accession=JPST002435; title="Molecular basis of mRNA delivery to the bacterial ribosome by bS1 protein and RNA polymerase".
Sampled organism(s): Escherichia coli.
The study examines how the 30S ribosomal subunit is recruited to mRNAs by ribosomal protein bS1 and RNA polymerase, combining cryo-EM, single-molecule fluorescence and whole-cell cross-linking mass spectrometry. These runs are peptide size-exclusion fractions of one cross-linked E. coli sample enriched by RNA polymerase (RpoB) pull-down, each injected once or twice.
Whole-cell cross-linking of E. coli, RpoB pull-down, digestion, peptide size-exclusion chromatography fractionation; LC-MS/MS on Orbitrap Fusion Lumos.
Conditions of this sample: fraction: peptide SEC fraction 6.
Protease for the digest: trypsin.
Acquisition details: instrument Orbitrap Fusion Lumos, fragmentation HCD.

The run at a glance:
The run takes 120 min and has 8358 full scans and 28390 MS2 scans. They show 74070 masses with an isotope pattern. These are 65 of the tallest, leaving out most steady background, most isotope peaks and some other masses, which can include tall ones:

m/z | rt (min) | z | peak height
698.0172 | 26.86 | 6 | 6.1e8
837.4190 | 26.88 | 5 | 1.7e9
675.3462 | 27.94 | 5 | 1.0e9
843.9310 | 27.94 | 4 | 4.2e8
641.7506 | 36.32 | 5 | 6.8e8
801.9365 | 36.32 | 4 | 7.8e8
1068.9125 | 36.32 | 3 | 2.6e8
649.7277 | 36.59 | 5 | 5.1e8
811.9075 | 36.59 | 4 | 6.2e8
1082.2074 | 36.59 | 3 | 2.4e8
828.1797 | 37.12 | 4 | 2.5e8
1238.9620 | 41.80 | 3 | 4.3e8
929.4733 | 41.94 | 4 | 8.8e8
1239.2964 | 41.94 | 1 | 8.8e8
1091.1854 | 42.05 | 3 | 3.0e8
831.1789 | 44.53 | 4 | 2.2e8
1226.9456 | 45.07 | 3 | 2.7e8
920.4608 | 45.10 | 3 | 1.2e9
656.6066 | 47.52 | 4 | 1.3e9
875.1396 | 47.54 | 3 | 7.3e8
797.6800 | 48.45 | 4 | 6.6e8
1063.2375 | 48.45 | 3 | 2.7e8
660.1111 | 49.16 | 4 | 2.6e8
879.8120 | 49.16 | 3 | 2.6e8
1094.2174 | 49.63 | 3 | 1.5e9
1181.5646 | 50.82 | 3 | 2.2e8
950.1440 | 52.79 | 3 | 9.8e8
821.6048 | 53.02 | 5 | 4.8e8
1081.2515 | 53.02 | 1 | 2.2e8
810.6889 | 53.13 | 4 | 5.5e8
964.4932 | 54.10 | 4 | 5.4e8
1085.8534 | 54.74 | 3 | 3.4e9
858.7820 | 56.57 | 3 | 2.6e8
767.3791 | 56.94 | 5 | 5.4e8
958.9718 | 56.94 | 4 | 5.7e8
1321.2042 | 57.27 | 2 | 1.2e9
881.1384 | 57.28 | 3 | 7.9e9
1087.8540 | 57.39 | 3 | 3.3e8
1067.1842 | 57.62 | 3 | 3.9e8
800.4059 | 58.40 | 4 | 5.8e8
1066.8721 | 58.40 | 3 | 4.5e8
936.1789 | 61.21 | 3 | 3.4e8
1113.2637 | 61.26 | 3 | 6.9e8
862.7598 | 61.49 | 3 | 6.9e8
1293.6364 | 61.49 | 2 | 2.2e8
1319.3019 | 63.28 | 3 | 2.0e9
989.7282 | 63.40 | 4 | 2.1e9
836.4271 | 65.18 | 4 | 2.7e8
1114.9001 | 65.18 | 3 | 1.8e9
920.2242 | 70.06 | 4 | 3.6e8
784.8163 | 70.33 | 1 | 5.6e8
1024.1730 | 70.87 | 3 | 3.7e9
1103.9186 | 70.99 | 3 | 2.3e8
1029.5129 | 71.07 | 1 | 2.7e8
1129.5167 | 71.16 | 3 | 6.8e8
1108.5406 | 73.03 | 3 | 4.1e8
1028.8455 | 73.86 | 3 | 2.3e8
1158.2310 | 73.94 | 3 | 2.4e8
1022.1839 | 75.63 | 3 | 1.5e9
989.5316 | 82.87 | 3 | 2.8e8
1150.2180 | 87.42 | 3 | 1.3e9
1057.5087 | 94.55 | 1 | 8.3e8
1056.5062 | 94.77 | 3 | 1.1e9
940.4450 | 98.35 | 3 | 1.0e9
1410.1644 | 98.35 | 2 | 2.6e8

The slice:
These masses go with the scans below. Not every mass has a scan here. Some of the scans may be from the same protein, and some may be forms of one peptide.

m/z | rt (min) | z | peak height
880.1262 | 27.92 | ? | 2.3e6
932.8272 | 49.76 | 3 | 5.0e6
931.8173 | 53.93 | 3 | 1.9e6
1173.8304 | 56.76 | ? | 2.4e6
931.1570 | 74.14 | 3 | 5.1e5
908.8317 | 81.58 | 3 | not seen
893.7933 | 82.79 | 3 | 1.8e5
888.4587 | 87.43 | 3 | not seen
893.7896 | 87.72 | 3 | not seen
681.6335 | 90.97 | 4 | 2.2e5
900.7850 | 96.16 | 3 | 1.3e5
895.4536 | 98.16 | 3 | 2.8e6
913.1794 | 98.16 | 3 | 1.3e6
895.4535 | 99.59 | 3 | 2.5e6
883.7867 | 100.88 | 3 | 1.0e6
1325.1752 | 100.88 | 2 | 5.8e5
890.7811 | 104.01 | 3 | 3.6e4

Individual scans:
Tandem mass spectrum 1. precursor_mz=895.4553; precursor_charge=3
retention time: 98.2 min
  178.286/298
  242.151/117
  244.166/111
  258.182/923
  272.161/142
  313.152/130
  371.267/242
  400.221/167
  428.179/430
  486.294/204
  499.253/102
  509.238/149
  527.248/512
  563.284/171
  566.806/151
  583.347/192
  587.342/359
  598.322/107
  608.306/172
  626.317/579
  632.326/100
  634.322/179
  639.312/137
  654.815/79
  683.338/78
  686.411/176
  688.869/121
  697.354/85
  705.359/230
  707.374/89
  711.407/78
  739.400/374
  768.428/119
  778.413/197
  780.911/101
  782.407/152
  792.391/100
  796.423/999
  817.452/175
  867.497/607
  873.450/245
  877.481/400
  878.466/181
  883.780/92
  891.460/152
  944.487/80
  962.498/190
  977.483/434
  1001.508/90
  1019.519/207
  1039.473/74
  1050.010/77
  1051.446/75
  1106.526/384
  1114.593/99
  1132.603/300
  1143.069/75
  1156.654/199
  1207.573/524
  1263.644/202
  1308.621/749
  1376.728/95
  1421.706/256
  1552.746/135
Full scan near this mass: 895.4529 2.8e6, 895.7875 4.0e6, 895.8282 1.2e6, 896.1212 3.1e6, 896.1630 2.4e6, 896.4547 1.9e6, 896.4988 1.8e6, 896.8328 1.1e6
Best match: no reliable match

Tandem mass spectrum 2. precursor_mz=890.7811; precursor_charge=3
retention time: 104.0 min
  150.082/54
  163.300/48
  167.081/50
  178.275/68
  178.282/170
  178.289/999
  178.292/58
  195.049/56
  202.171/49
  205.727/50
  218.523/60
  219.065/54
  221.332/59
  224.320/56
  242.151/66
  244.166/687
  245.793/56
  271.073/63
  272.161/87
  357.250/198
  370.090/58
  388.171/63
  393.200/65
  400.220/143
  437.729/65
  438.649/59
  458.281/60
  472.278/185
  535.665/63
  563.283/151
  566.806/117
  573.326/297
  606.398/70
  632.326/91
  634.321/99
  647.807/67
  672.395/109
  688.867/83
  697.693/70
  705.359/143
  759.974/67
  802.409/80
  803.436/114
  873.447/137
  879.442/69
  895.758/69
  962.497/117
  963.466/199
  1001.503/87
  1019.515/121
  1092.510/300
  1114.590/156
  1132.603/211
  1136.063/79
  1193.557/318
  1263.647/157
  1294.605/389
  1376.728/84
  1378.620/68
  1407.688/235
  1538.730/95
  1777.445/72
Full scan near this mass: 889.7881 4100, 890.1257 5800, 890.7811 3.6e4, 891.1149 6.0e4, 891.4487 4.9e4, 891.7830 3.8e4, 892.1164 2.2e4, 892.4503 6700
Best match: SALQYAASVAGLMITTEC[+57.0215]MVTDLPK - very high, 99%
Fragment matches:
y2	244.166
y11	1294.605
y10	1193.557
y9	1092.510
y5	573.326
y12	1407.688
b12	1132.603
y8	963.466
y3	357.250
y4	472.278
b13	1263.647
b12-H2O	1114.590
b5	563.283
b4	400.220
b7	705.359
b9-H2O	873.447
b11	1019.515
b10	962.497
y7	803.436
y6	672.395
b6	634.321
y13	1538.730
b11-H2O	1001.503
b3	272.161
b14	1376.728
y21²⁺	1136.063
y11²⁺	647.807
internal LQ	242.151

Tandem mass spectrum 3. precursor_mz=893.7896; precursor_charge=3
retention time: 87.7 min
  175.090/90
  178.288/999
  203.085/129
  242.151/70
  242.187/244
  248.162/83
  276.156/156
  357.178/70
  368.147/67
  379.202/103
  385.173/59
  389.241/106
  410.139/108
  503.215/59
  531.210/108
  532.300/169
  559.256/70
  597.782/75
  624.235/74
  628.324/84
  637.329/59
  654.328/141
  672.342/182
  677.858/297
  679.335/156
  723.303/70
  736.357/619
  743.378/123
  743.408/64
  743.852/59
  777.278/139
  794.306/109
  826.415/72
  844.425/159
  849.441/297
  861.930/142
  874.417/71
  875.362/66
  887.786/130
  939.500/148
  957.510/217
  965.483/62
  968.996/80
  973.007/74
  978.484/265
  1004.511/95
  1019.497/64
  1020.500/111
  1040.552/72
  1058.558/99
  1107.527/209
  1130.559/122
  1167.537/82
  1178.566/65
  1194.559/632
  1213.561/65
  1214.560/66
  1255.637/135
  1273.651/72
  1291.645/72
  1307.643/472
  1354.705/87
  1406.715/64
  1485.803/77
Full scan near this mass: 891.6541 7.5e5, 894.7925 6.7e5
Best match: AMLQDIATLTGGTVISEEIGM[+15.9949]E[+14.0157]LEK - high, 90%
Fragment matches:
y10	1194.559
y6	736.357
y11	1307.643
y7	849.441
y8	978.484
b9	957.510
y9	1107.527
b6	672.342
y4	532.300
b8	844.425
y5	679.335
y2	276.156
b9-H2O	939.500
y16²⁺	861.930
y11²⁺	654.328
b13-H2O	1255.637
parent-H2O³⁺	887.786
b2	203.085
b7	743.378
y10-CH4SO	1130.559
y3	389.241
b10	1058.558
y19²⁺	1004.511
a2	175.090
b14-H2O	1354.705
y18²⁺	968.996
b15	1485.803
y10²⁺	597.782
b8-H2O	826.415
b10-H2O	1040.552
b13	1273.651
internal LQ	242.151
internal LQD	357.178
b5	559.256
y12	1406.715

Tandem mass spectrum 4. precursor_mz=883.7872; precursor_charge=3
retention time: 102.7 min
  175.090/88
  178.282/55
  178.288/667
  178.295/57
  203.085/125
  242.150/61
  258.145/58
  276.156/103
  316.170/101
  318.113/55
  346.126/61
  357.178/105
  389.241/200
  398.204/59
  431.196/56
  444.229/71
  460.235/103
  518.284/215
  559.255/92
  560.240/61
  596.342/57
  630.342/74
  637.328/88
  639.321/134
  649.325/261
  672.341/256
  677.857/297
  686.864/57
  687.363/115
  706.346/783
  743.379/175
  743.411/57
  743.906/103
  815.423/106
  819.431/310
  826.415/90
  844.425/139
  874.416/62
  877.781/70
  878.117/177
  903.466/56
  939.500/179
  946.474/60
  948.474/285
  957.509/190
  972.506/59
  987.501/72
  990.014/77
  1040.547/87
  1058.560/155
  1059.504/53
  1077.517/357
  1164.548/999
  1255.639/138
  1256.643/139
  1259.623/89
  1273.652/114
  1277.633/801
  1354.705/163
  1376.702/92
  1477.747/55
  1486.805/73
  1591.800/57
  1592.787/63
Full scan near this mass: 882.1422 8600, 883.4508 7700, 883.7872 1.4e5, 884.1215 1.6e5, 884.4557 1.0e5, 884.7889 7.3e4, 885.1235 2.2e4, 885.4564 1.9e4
Against scan 3, this peptide measures about 30.01 Da lighter. Recurring here: scan 3's b6, b7, b8, b9, b10, b13, y2 and y3. Shifted by that mass: scan 3's y5 to 649.325, y6 to 706.346, y7 to 819.431, y8 to 948.474, y9 to 1077.517.
Best match: AMLQDIATLTGGTVISEEIGMELEK - very high, 99%
Fragment matches:
y10	1164.548
y11	1277.633
y6	706.346
y9	1077.517
y7	819.431
y8	948.474
y5	649.325
b6	672.341
y4	518.284
y3	389.241
b9	957.509
b9-H2O	939.500
parent-NH3³⁺	878.117
b7	743.379
b14-H2O	1354.705
b10	1058.560
b8	844.425
b13-H2O isotope	1256.643
b13-H2O	1255.639
y11²⁺	639.321
b2	203.085
b13	1273.652
internal LQD	357.178
y2	276.156
b3	316.170
y12	1376.702
b5	559.255
b8-H2O	826.415
y11-H2O	1259.623
a2	175.090
b10-H2O	1040.547
b4	444.229
parent-H2O³⁺	877.781
internal LQ	242.150
internal SEE	346.126
y2-H2O	258.145
y15	1591.800
y17²⁺	903.466
internal EIGM	431.196
internal GME	318.113
y13	1477.747
y9-H2O	1059.504

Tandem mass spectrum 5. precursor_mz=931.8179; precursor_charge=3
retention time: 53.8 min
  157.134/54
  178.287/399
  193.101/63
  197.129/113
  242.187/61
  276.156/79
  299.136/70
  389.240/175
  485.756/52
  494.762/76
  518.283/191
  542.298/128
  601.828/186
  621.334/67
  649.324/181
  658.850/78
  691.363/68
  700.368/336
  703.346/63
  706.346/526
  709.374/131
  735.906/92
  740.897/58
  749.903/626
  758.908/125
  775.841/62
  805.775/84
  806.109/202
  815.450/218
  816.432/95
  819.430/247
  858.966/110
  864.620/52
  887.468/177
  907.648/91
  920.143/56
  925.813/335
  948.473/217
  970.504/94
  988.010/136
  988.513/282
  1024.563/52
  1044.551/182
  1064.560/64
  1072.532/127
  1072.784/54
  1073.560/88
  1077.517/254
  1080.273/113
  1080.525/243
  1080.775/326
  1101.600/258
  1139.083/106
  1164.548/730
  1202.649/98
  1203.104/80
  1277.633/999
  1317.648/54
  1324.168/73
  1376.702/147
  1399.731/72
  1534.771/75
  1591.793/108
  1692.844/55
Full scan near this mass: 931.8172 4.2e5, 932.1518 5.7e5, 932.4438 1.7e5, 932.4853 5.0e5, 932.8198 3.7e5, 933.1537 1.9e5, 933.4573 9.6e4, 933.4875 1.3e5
Compared with scan 4, this peptide measures about 144.09 Da heavier. Recurring here: scan 4's y6, y7, y8, y9, y10, y11, y12 and y15. Moved by the same mass: scan 4's b5 to 703.346 (b6 here), b6 to 816.432 (b7 here), b7 to 887.468 (b8 here), b8 to 988.513 (b9 here), b9 to 1101.600 (b10 here).
Best match: KAM[+15.9949]LQDIATLTGGTVISEEIGMELEK - very high, 99%
Fragment matches:
y11	1277.633
y10	1164.548
b15-H2O²⁺	749.903
y6	706.346
b14-H2O²⁺	700.368
parent-H2O³⁺	925.813
b9	988.513
b10	1101.600
y9	1077.517
y7	819.430
b16²⁺	815.450
y8	948.473
y4	518.283
b11²⁺	601.828
b20²⁺	1044.551
y5	649.324
b8	887.468
y3	389.240
y12	1376.702
b19²⁺	988.010
b14²⁺	709.374
b10-H2O²⁺	542.298
b15²⁺	758.908
b17²⁺	858.966
y15	1591.793
b11	1202.649
b7	816.432
b9-H2O	970.504
b23²⁺	1203.104
y2	276.156
b13²⁺	658.850
b9²⁺	494.762
y14	1534.771
b25²⁺	1324.168
b14-H2O	1399.731
b12-H2O²⁺	621.334
b6	703.346
y16	1692.844
b9-H2O²⁺	485.756

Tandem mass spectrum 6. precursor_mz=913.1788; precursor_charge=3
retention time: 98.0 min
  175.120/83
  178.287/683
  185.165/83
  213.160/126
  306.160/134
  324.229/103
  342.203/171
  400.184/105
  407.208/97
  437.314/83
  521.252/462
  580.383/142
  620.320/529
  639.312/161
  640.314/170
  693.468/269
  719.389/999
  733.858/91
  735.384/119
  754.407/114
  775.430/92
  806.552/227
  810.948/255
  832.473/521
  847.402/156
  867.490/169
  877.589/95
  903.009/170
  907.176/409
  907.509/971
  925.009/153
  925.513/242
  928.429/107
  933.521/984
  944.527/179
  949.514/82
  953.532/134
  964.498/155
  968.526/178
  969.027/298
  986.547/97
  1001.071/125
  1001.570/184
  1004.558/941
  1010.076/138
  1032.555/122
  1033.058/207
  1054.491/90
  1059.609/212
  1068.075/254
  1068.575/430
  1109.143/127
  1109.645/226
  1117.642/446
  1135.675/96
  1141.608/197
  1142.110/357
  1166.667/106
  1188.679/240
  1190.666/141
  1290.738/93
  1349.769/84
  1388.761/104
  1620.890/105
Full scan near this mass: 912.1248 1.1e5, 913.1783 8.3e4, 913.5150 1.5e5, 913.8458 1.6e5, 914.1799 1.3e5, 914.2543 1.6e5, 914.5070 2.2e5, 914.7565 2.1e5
Best match: AGKPLLIIAEDVEGE[+14.0157]ALATLVVNTMR - moderate, 70%; AGKPLLIIAE[+14.0157]DVEGEALATLVVNTMR - very low, 15%; AGKPLLIIAED[+14.0157]VEGEALATLVVNTMR - very low, 5%
Fragment matches under the best match:
y6	719.389
y8	933.521
parent-NH3³⁺	907.509
y9	1004.558
y5	620.320
y7	832.473
y4	521.252
y10	1117.642
parent-H2O³⁺	907.176
b7	693.468
b16²⁺	810.948
y11	1188.679
b8	806.552
b22²⁺ isotope	1109.645
b21²⁺	1059.609
b20-NH3²⁺	1001.570
b19-H2O²⁺	944.527
b18²⁺	903.009
b17²⁺	867.490
b6	580.383
b20²⁺	1010.076
y2	306.160
b19²⁺	953.532
b22²⁺	1109.143
internal LV	213.160
b20-H2O²⁺	1001.071
b16	1620.890
y13	1388.761
internal PLL	324.229
y3	407.208
y9-H2O	986.547
b9	877.589
b15²⁺	775.430
b13	1349.769
y1	175.120
internal LV-CO	185.165
internal PLLI	437.314

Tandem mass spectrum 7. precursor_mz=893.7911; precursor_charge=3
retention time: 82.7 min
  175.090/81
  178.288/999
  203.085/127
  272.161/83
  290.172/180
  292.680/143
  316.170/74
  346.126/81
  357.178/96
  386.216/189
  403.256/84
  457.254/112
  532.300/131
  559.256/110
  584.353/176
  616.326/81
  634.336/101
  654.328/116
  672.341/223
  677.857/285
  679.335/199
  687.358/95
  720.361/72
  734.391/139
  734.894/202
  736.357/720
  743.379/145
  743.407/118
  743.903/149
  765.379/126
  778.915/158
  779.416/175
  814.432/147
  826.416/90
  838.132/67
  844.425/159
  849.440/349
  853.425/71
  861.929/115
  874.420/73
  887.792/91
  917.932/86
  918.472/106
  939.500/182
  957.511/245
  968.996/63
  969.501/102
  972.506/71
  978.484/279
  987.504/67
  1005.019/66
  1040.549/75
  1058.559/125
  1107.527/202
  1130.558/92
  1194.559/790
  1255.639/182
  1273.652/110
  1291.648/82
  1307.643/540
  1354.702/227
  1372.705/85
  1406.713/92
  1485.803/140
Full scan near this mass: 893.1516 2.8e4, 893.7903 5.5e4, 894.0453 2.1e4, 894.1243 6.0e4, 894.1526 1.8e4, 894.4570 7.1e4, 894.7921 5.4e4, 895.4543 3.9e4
The same precursor as scan 3, but 5 min earlier. A modification may sit on another residue here, which would move the fragments between the two sites. The peaks in common include scan 3's y8, y9, y10, y11, y11²⁺, y12, y16²⁺ and y18²⁺.
Best match: AMLQDIATLTGGTVISEEIGM[+15.9949]ELE[+14.0157]K - high, 90%
Fragment matches:
y10	1194.559
y6	736.357
y11	1307.643
y7	849.440
y8	978.484
b9	957.511
b14-H2O	1354.702
b6	672.341
y9	1107.527
y5	679.335
b13-H2O	1255.639
b9-H2O	939.500
y2	290.172
b8	844.425
b7	743.379
b15	1485.803
y4	532.300
b2	203.085
b10	1058.559
y11²⁺	654.328
y16²⁺	861.929
b5	559.256
b13	1273.652
y17²⁺	918.472
y18²⁺ isotope	969.501
internal LQD	357.178
y12	1406.713
y10-CH4SO	1130.558
parent-H2O³⁺	887.792
b8-H2O	826.416
y3	403.256
y2-H2O	272.161
a2	175.090
internal SEE	346.126
b10-H2O	1040.549
b3	316.170
y18²⁺	968.996

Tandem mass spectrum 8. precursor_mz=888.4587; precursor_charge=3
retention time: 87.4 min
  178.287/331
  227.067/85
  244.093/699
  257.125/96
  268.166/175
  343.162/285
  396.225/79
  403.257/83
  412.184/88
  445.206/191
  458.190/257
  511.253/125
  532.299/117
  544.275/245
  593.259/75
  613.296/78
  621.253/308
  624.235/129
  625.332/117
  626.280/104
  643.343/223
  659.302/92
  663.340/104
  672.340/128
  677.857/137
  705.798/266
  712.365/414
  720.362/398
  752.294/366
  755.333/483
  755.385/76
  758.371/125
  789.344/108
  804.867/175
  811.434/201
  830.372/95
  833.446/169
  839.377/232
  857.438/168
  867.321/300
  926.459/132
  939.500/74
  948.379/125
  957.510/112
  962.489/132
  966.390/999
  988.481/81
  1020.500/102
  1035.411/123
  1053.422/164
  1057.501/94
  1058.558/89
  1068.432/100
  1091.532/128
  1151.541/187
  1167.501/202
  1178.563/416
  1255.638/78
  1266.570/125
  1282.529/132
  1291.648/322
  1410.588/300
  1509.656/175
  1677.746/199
Against scan 4, this peptide measures about 14.01 Da heavier. Recurring here: scan 4's b6, b9 and b10. Moved by the same mass: scan 4's y3 to 403.257, y4 to 532.299, y5 to 663.340, y6 to 720.362, y7 to 833.446.
Best match: AMLQDIATLTGGTVISEEIGMELE[+14.0157]K - high, 85%
Fragment matches:
y10	1178.563
y6	720.362
y11	1291.648
y7	833.446
y8	962.489
y9	1091.532
b6	672.340
y4	532.299
b9	957.510
y5	663.340
b10	1058.558
y3	403.257
b13-H2O	1255.638
b9-H2O	939.500

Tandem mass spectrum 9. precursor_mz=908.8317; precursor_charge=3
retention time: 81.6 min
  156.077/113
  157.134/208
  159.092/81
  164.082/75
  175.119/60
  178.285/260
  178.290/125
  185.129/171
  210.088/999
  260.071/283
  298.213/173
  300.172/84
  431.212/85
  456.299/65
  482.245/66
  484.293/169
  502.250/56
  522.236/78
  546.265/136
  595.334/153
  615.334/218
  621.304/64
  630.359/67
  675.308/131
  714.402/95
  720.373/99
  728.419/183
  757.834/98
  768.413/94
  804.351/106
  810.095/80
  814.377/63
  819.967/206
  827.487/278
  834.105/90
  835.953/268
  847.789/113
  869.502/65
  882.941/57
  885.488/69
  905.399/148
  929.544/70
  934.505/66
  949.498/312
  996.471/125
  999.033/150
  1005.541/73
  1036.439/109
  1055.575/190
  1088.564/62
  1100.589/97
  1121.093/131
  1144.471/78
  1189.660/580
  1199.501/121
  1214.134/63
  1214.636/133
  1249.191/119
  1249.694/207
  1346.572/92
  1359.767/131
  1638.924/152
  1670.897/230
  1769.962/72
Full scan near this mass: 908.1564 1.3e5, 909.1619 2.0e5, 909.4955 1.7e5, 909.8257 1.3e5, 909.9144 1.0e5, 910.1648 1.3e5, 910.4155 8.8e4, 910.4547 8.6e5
Best match: AGKPLLIIAEDVEGEALATLVVN[+0.9840]TMR - high, 85%
Fragment matches:
y11	1189.660
y11²⁺	595.334
y21-NH3²⁺	1121.093
y6	720.373
y4	522.236
y9	1005.541
y8	934.505
y5	621.304
y1	175.119

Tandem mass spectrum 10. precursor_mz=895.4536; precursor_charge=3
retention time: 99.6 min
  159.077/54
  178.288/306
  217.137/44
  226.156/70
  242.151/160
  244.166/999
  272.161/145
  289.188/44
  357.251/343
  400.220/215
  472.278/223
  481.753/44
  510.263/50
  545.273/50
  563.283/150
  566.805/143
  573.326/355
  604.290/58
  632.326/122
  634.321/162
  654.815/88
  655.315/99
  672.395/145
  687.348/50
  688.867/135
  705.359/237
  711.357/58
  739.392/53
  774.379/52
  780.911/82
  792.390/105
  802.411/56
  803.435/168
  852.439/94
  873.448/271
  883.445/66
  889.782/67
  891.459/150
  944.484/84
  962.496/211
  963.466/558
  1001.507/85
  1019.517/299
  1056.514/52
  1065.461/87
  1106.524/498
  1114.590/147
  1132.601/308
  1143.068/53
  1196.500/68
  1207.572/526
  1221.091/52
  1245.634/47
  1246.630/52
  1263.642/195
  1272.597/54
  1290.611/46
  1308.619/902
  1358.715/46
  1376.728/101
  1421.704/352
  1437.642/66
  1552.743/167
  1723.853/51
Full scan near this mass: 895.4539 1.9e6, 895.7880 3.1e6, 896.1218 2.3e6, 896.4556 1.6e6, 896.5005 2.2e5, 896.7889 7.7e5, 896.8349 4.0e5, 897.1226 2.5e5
Against scan 2, the neutral mass is about 14.02 Da heavier. The peaks in common include scan 2's b14, y2, y3, y4, y5, y6, y7 and y8. Moved by the same mass, divided by the ion's charge: that scan's y9 to 1106.524, y10 to 1207.572, y11 to 1308.619, y11²⁺ to 654.815, y12 to 1421.704.
Best match: SALQYAASVAGLMITTE[+14.0157]C[+57.0215]MVTDLPK - high, 90%
Fragment matches:
y2	244.166
y11	1308.619
y8	963.466
y10	1207.572
y9	1106.524
y5	573.326
y12	1421.704
y3	357.251
b12	1132.601
b11	1019.517
b9-H2O	873.448
b7	705.359
y4	472.278
b4	400.220
b10	962.496
b13	1263.642
y7	803.435
y13	1552.743
b6	634.321
internal LQ	242.151
b5	563.283
b9	891.459
b12-H2O	1114.590
b3	272.161
y6	672.395
b8	792.390
b14	1376.728
y11²⁺ isotope	655.315
y11²⁺	654.815
b11-H2O	1001.507
b10-H2O	944.484
y2-H2O	226.156
parent-NH3³⁺	889.782
y10²⁺	604.290
y12²⁺	711.357
b2	159.077
y21²⁺	1143.068
b8-H2O	774.379
b13-H2O isotope	1246.630
b7-H2O	687.348
b5-H2O	545.273
b13-H2O	1245.634
b14-H2O	1358.715
y11-H2O	1290.611

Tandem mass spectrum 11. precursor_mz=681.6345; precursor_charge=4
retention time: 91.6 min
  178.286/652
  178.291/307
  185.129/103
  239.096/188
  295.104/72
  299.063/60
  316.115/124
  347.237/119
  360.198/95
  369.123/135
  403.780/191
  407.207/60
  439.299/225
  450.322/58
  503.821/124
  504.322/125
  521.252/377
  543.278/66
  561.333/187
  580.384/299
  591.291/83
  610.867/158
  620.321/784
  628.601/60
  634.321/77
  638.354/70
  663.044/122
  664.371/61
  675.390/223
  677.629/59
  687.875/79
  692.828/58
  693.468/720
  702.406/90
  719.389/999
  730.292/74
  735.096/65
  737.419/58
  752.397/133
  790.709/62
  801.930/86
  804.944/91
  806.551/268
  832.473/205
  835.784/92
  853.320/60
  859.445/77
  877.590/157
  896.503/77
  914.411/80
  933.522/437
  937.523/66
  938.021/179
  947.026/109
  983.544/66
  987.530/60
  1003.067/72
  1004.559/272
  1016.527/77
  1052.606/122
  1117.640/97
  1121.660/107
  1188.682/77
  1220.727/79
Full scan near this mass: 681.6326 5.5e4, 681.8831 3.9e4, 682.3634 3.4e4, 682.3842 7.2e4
Compared with scan 9, the neutral mass is about 0.96 Da lighter. Shifted by that mass: scan 9's y8 to 933.522, y9 to 1004.559, y11 to 1188.682.
Best match: AGKPLLIIAEDVEGEALATLVVNTMR - very high, 99%
Fragment matches:
y6	719.389
y5	620.321
b7	693.468
y8	933.522
y4	521.252
b6	580.384
y9	1004.559
b8	806.551
b9²⁺	439.299
b13²⁺	675.390
y7	832.473
b8²⁺	403.780
b11²⁺	561.333
b19-NH3²⁺	938.021
b12²⁺	610.867
b9	877.590
y14²⁺	752.397
b10²⁺ isotope	504.322
b10²⁺	503.821
internal AED	316.115
b21²⁺	1052.606
b7²⁺	347.237
b11	1121.660
internal IA	185.129
y10	1117.640
y6²⁺	360.198
y15²⁺	801.930
y13²⁺	687.875
b12	1220.727
y11	1188.682
y16²⁺	859.445
b20²⁺	1003.067
b19-H2O²⁺	937.523
y3	407.207
y9-NH3	987.530

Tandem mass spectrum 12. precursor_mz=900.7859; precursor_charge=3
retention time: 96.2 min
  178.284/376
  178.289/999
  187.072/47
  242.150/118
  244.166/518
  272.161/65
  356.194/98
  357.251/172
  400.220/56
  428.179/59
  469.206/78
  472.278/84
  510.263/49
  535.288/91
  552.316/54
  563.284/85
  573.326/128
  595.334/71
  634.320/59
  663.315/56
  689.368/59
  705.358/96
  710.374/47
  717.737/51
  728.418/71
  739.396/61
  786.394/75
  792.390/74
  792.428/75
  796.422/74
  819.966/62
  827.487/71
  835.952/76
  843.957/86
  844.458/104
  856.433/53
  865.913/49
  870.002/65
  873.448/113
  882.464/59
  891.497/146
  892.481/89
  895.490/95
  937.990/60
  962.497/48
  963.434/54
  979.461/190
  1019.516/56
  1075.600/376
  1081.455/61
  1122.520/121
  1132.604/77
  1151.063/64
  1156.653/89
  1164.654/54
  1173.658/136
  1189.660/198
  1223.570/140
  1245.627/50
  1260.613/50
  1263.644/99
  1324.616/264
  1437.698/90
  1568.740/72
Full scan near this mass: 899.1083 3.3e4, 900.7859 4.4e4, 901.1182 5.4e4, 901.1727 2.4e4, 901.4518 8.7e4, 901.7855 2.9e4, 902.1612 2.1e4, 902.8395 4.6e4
Relative to scan 10, this peptide measures about 16.00 Da heavier. Recurring here: that scan's b10, b11, b12, b13, y2, y3, y4 and y5. Shifted by that mass: scan 10's y8 to 979.461, y9 to 1122.520, y10 to 1223.570, y11 to 1324.616, y12 to 1437.698.
Best match: SALQYAASVAGLMITTE[+14.0157]C[+57.0215]M[+15.9949]VTDLPK - high, 90%
Fragment matches:
y2	244.166
y11	1324.616
y8	979.461
y3	357.251
y10	1223.570
y5	573.326
y9	1122.520
internal AGL	242.150
b9-H2O	873.448
b13	1263.644
b7	705.358
a5	535.288
y12	1437.698
b5	563.284
y4	472.278
b12	1132.604
b8	792.390
y13	1568.740
b3	272.161
y21²⁺	1151.063
b6	634.320
b4	400.220
b11	1019.516
y11-CH4SO	1260.613
b13-H2O	1245.627
b10	962.497

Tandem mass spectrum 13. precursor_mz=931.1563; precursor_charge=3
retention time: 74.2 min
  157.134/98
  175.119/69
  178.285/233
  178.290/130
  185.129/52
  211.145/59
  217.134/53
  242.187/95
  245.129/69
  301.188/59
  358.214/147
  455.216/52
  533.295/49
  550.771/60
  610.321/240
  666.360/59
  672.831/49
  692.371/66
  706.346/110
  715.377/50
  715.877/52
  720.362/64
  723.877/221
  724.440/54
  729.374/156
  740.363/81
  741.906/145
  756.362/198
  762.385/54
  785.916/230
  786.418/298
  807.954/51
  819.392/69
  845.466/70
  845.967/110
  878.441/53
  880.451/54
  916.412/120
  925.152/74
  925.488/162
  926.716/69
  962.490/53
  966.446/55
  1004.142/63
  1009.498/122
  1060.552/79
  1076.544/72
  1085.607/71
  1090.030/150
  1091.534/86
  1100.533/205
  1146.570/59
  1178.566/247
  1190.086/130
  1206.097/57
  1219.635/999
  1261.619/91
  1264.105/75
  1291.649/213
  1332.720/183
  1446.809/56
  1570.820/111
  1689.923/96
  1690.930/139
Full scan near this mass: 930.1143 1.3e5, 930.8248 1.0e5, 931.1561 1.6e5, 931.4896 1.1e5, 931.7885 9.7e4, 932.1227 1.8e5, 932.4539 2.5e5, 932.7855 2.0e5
Best match: unidentified

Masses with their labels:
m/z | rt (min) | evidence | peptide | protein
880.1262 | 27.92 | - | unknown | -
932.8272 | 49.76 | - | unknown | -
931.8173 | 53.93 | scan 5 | KAM[+15.9949]LQDIATLTGGTVISEEIGMELEK | groEL
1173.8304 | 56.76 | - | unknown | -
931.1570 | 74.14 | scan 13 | unknown | -
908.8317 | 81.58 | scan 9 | AGKPLLIIAEDVEGEALATLVVN[+0.9840]TMR | groEL
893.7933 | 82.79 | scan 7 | AMLQDIATLTGGTVISEEIGM[+15.9949]ELE[+14.0157]K | groEL
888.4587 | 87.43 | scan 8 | AMLQDIATLTGGTVISEEIGMELE[+14.0157]K | groEL
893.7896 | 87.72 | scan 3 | AMLQDIATLTGGTVISEEIGM[+15.9949]E[+14.0157]LEK | groEL
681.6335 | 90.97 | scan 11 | AGKPLLIIAEDVEGEALATLVVNTMR | groEL
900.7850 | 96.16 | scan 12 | SALQYAASVAGLMITTE[+14.0157]C[+57.0215]M[+15.9949]VTDLPK | groEL
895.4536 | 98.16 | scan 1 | unknown | -
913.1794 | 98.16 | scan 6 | AGKPLLIIAEDVEGE[+14.0157]ALATLVVNTMR (site uncertain) | groEL
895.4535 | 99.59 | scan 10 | SALQYAASVAGLMITTE[+14.0157]C[+57.0215]MVTDLPK | groEL
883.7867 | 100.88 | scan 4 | AMLQDIATLTGGTVISEEIGMELEK | groEL
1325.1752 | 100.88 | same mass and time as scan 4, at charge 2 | AMLQDIATLTGGTVISEEIGMELEK | groEL
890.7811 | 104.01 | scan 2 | SALQYAASVAGLMITTEC[+57.0215]MVTDLPK | groEL

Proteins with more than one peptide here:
- Scans 2, 3, 4, 5, 6, 7, 8, 9, 10, 11 and 12: 4 peptides of Chaperonin GroEL (groEL, P0A6F7). These scans cover residues 243-268, 286-311 and 502-526 of its 548 residues.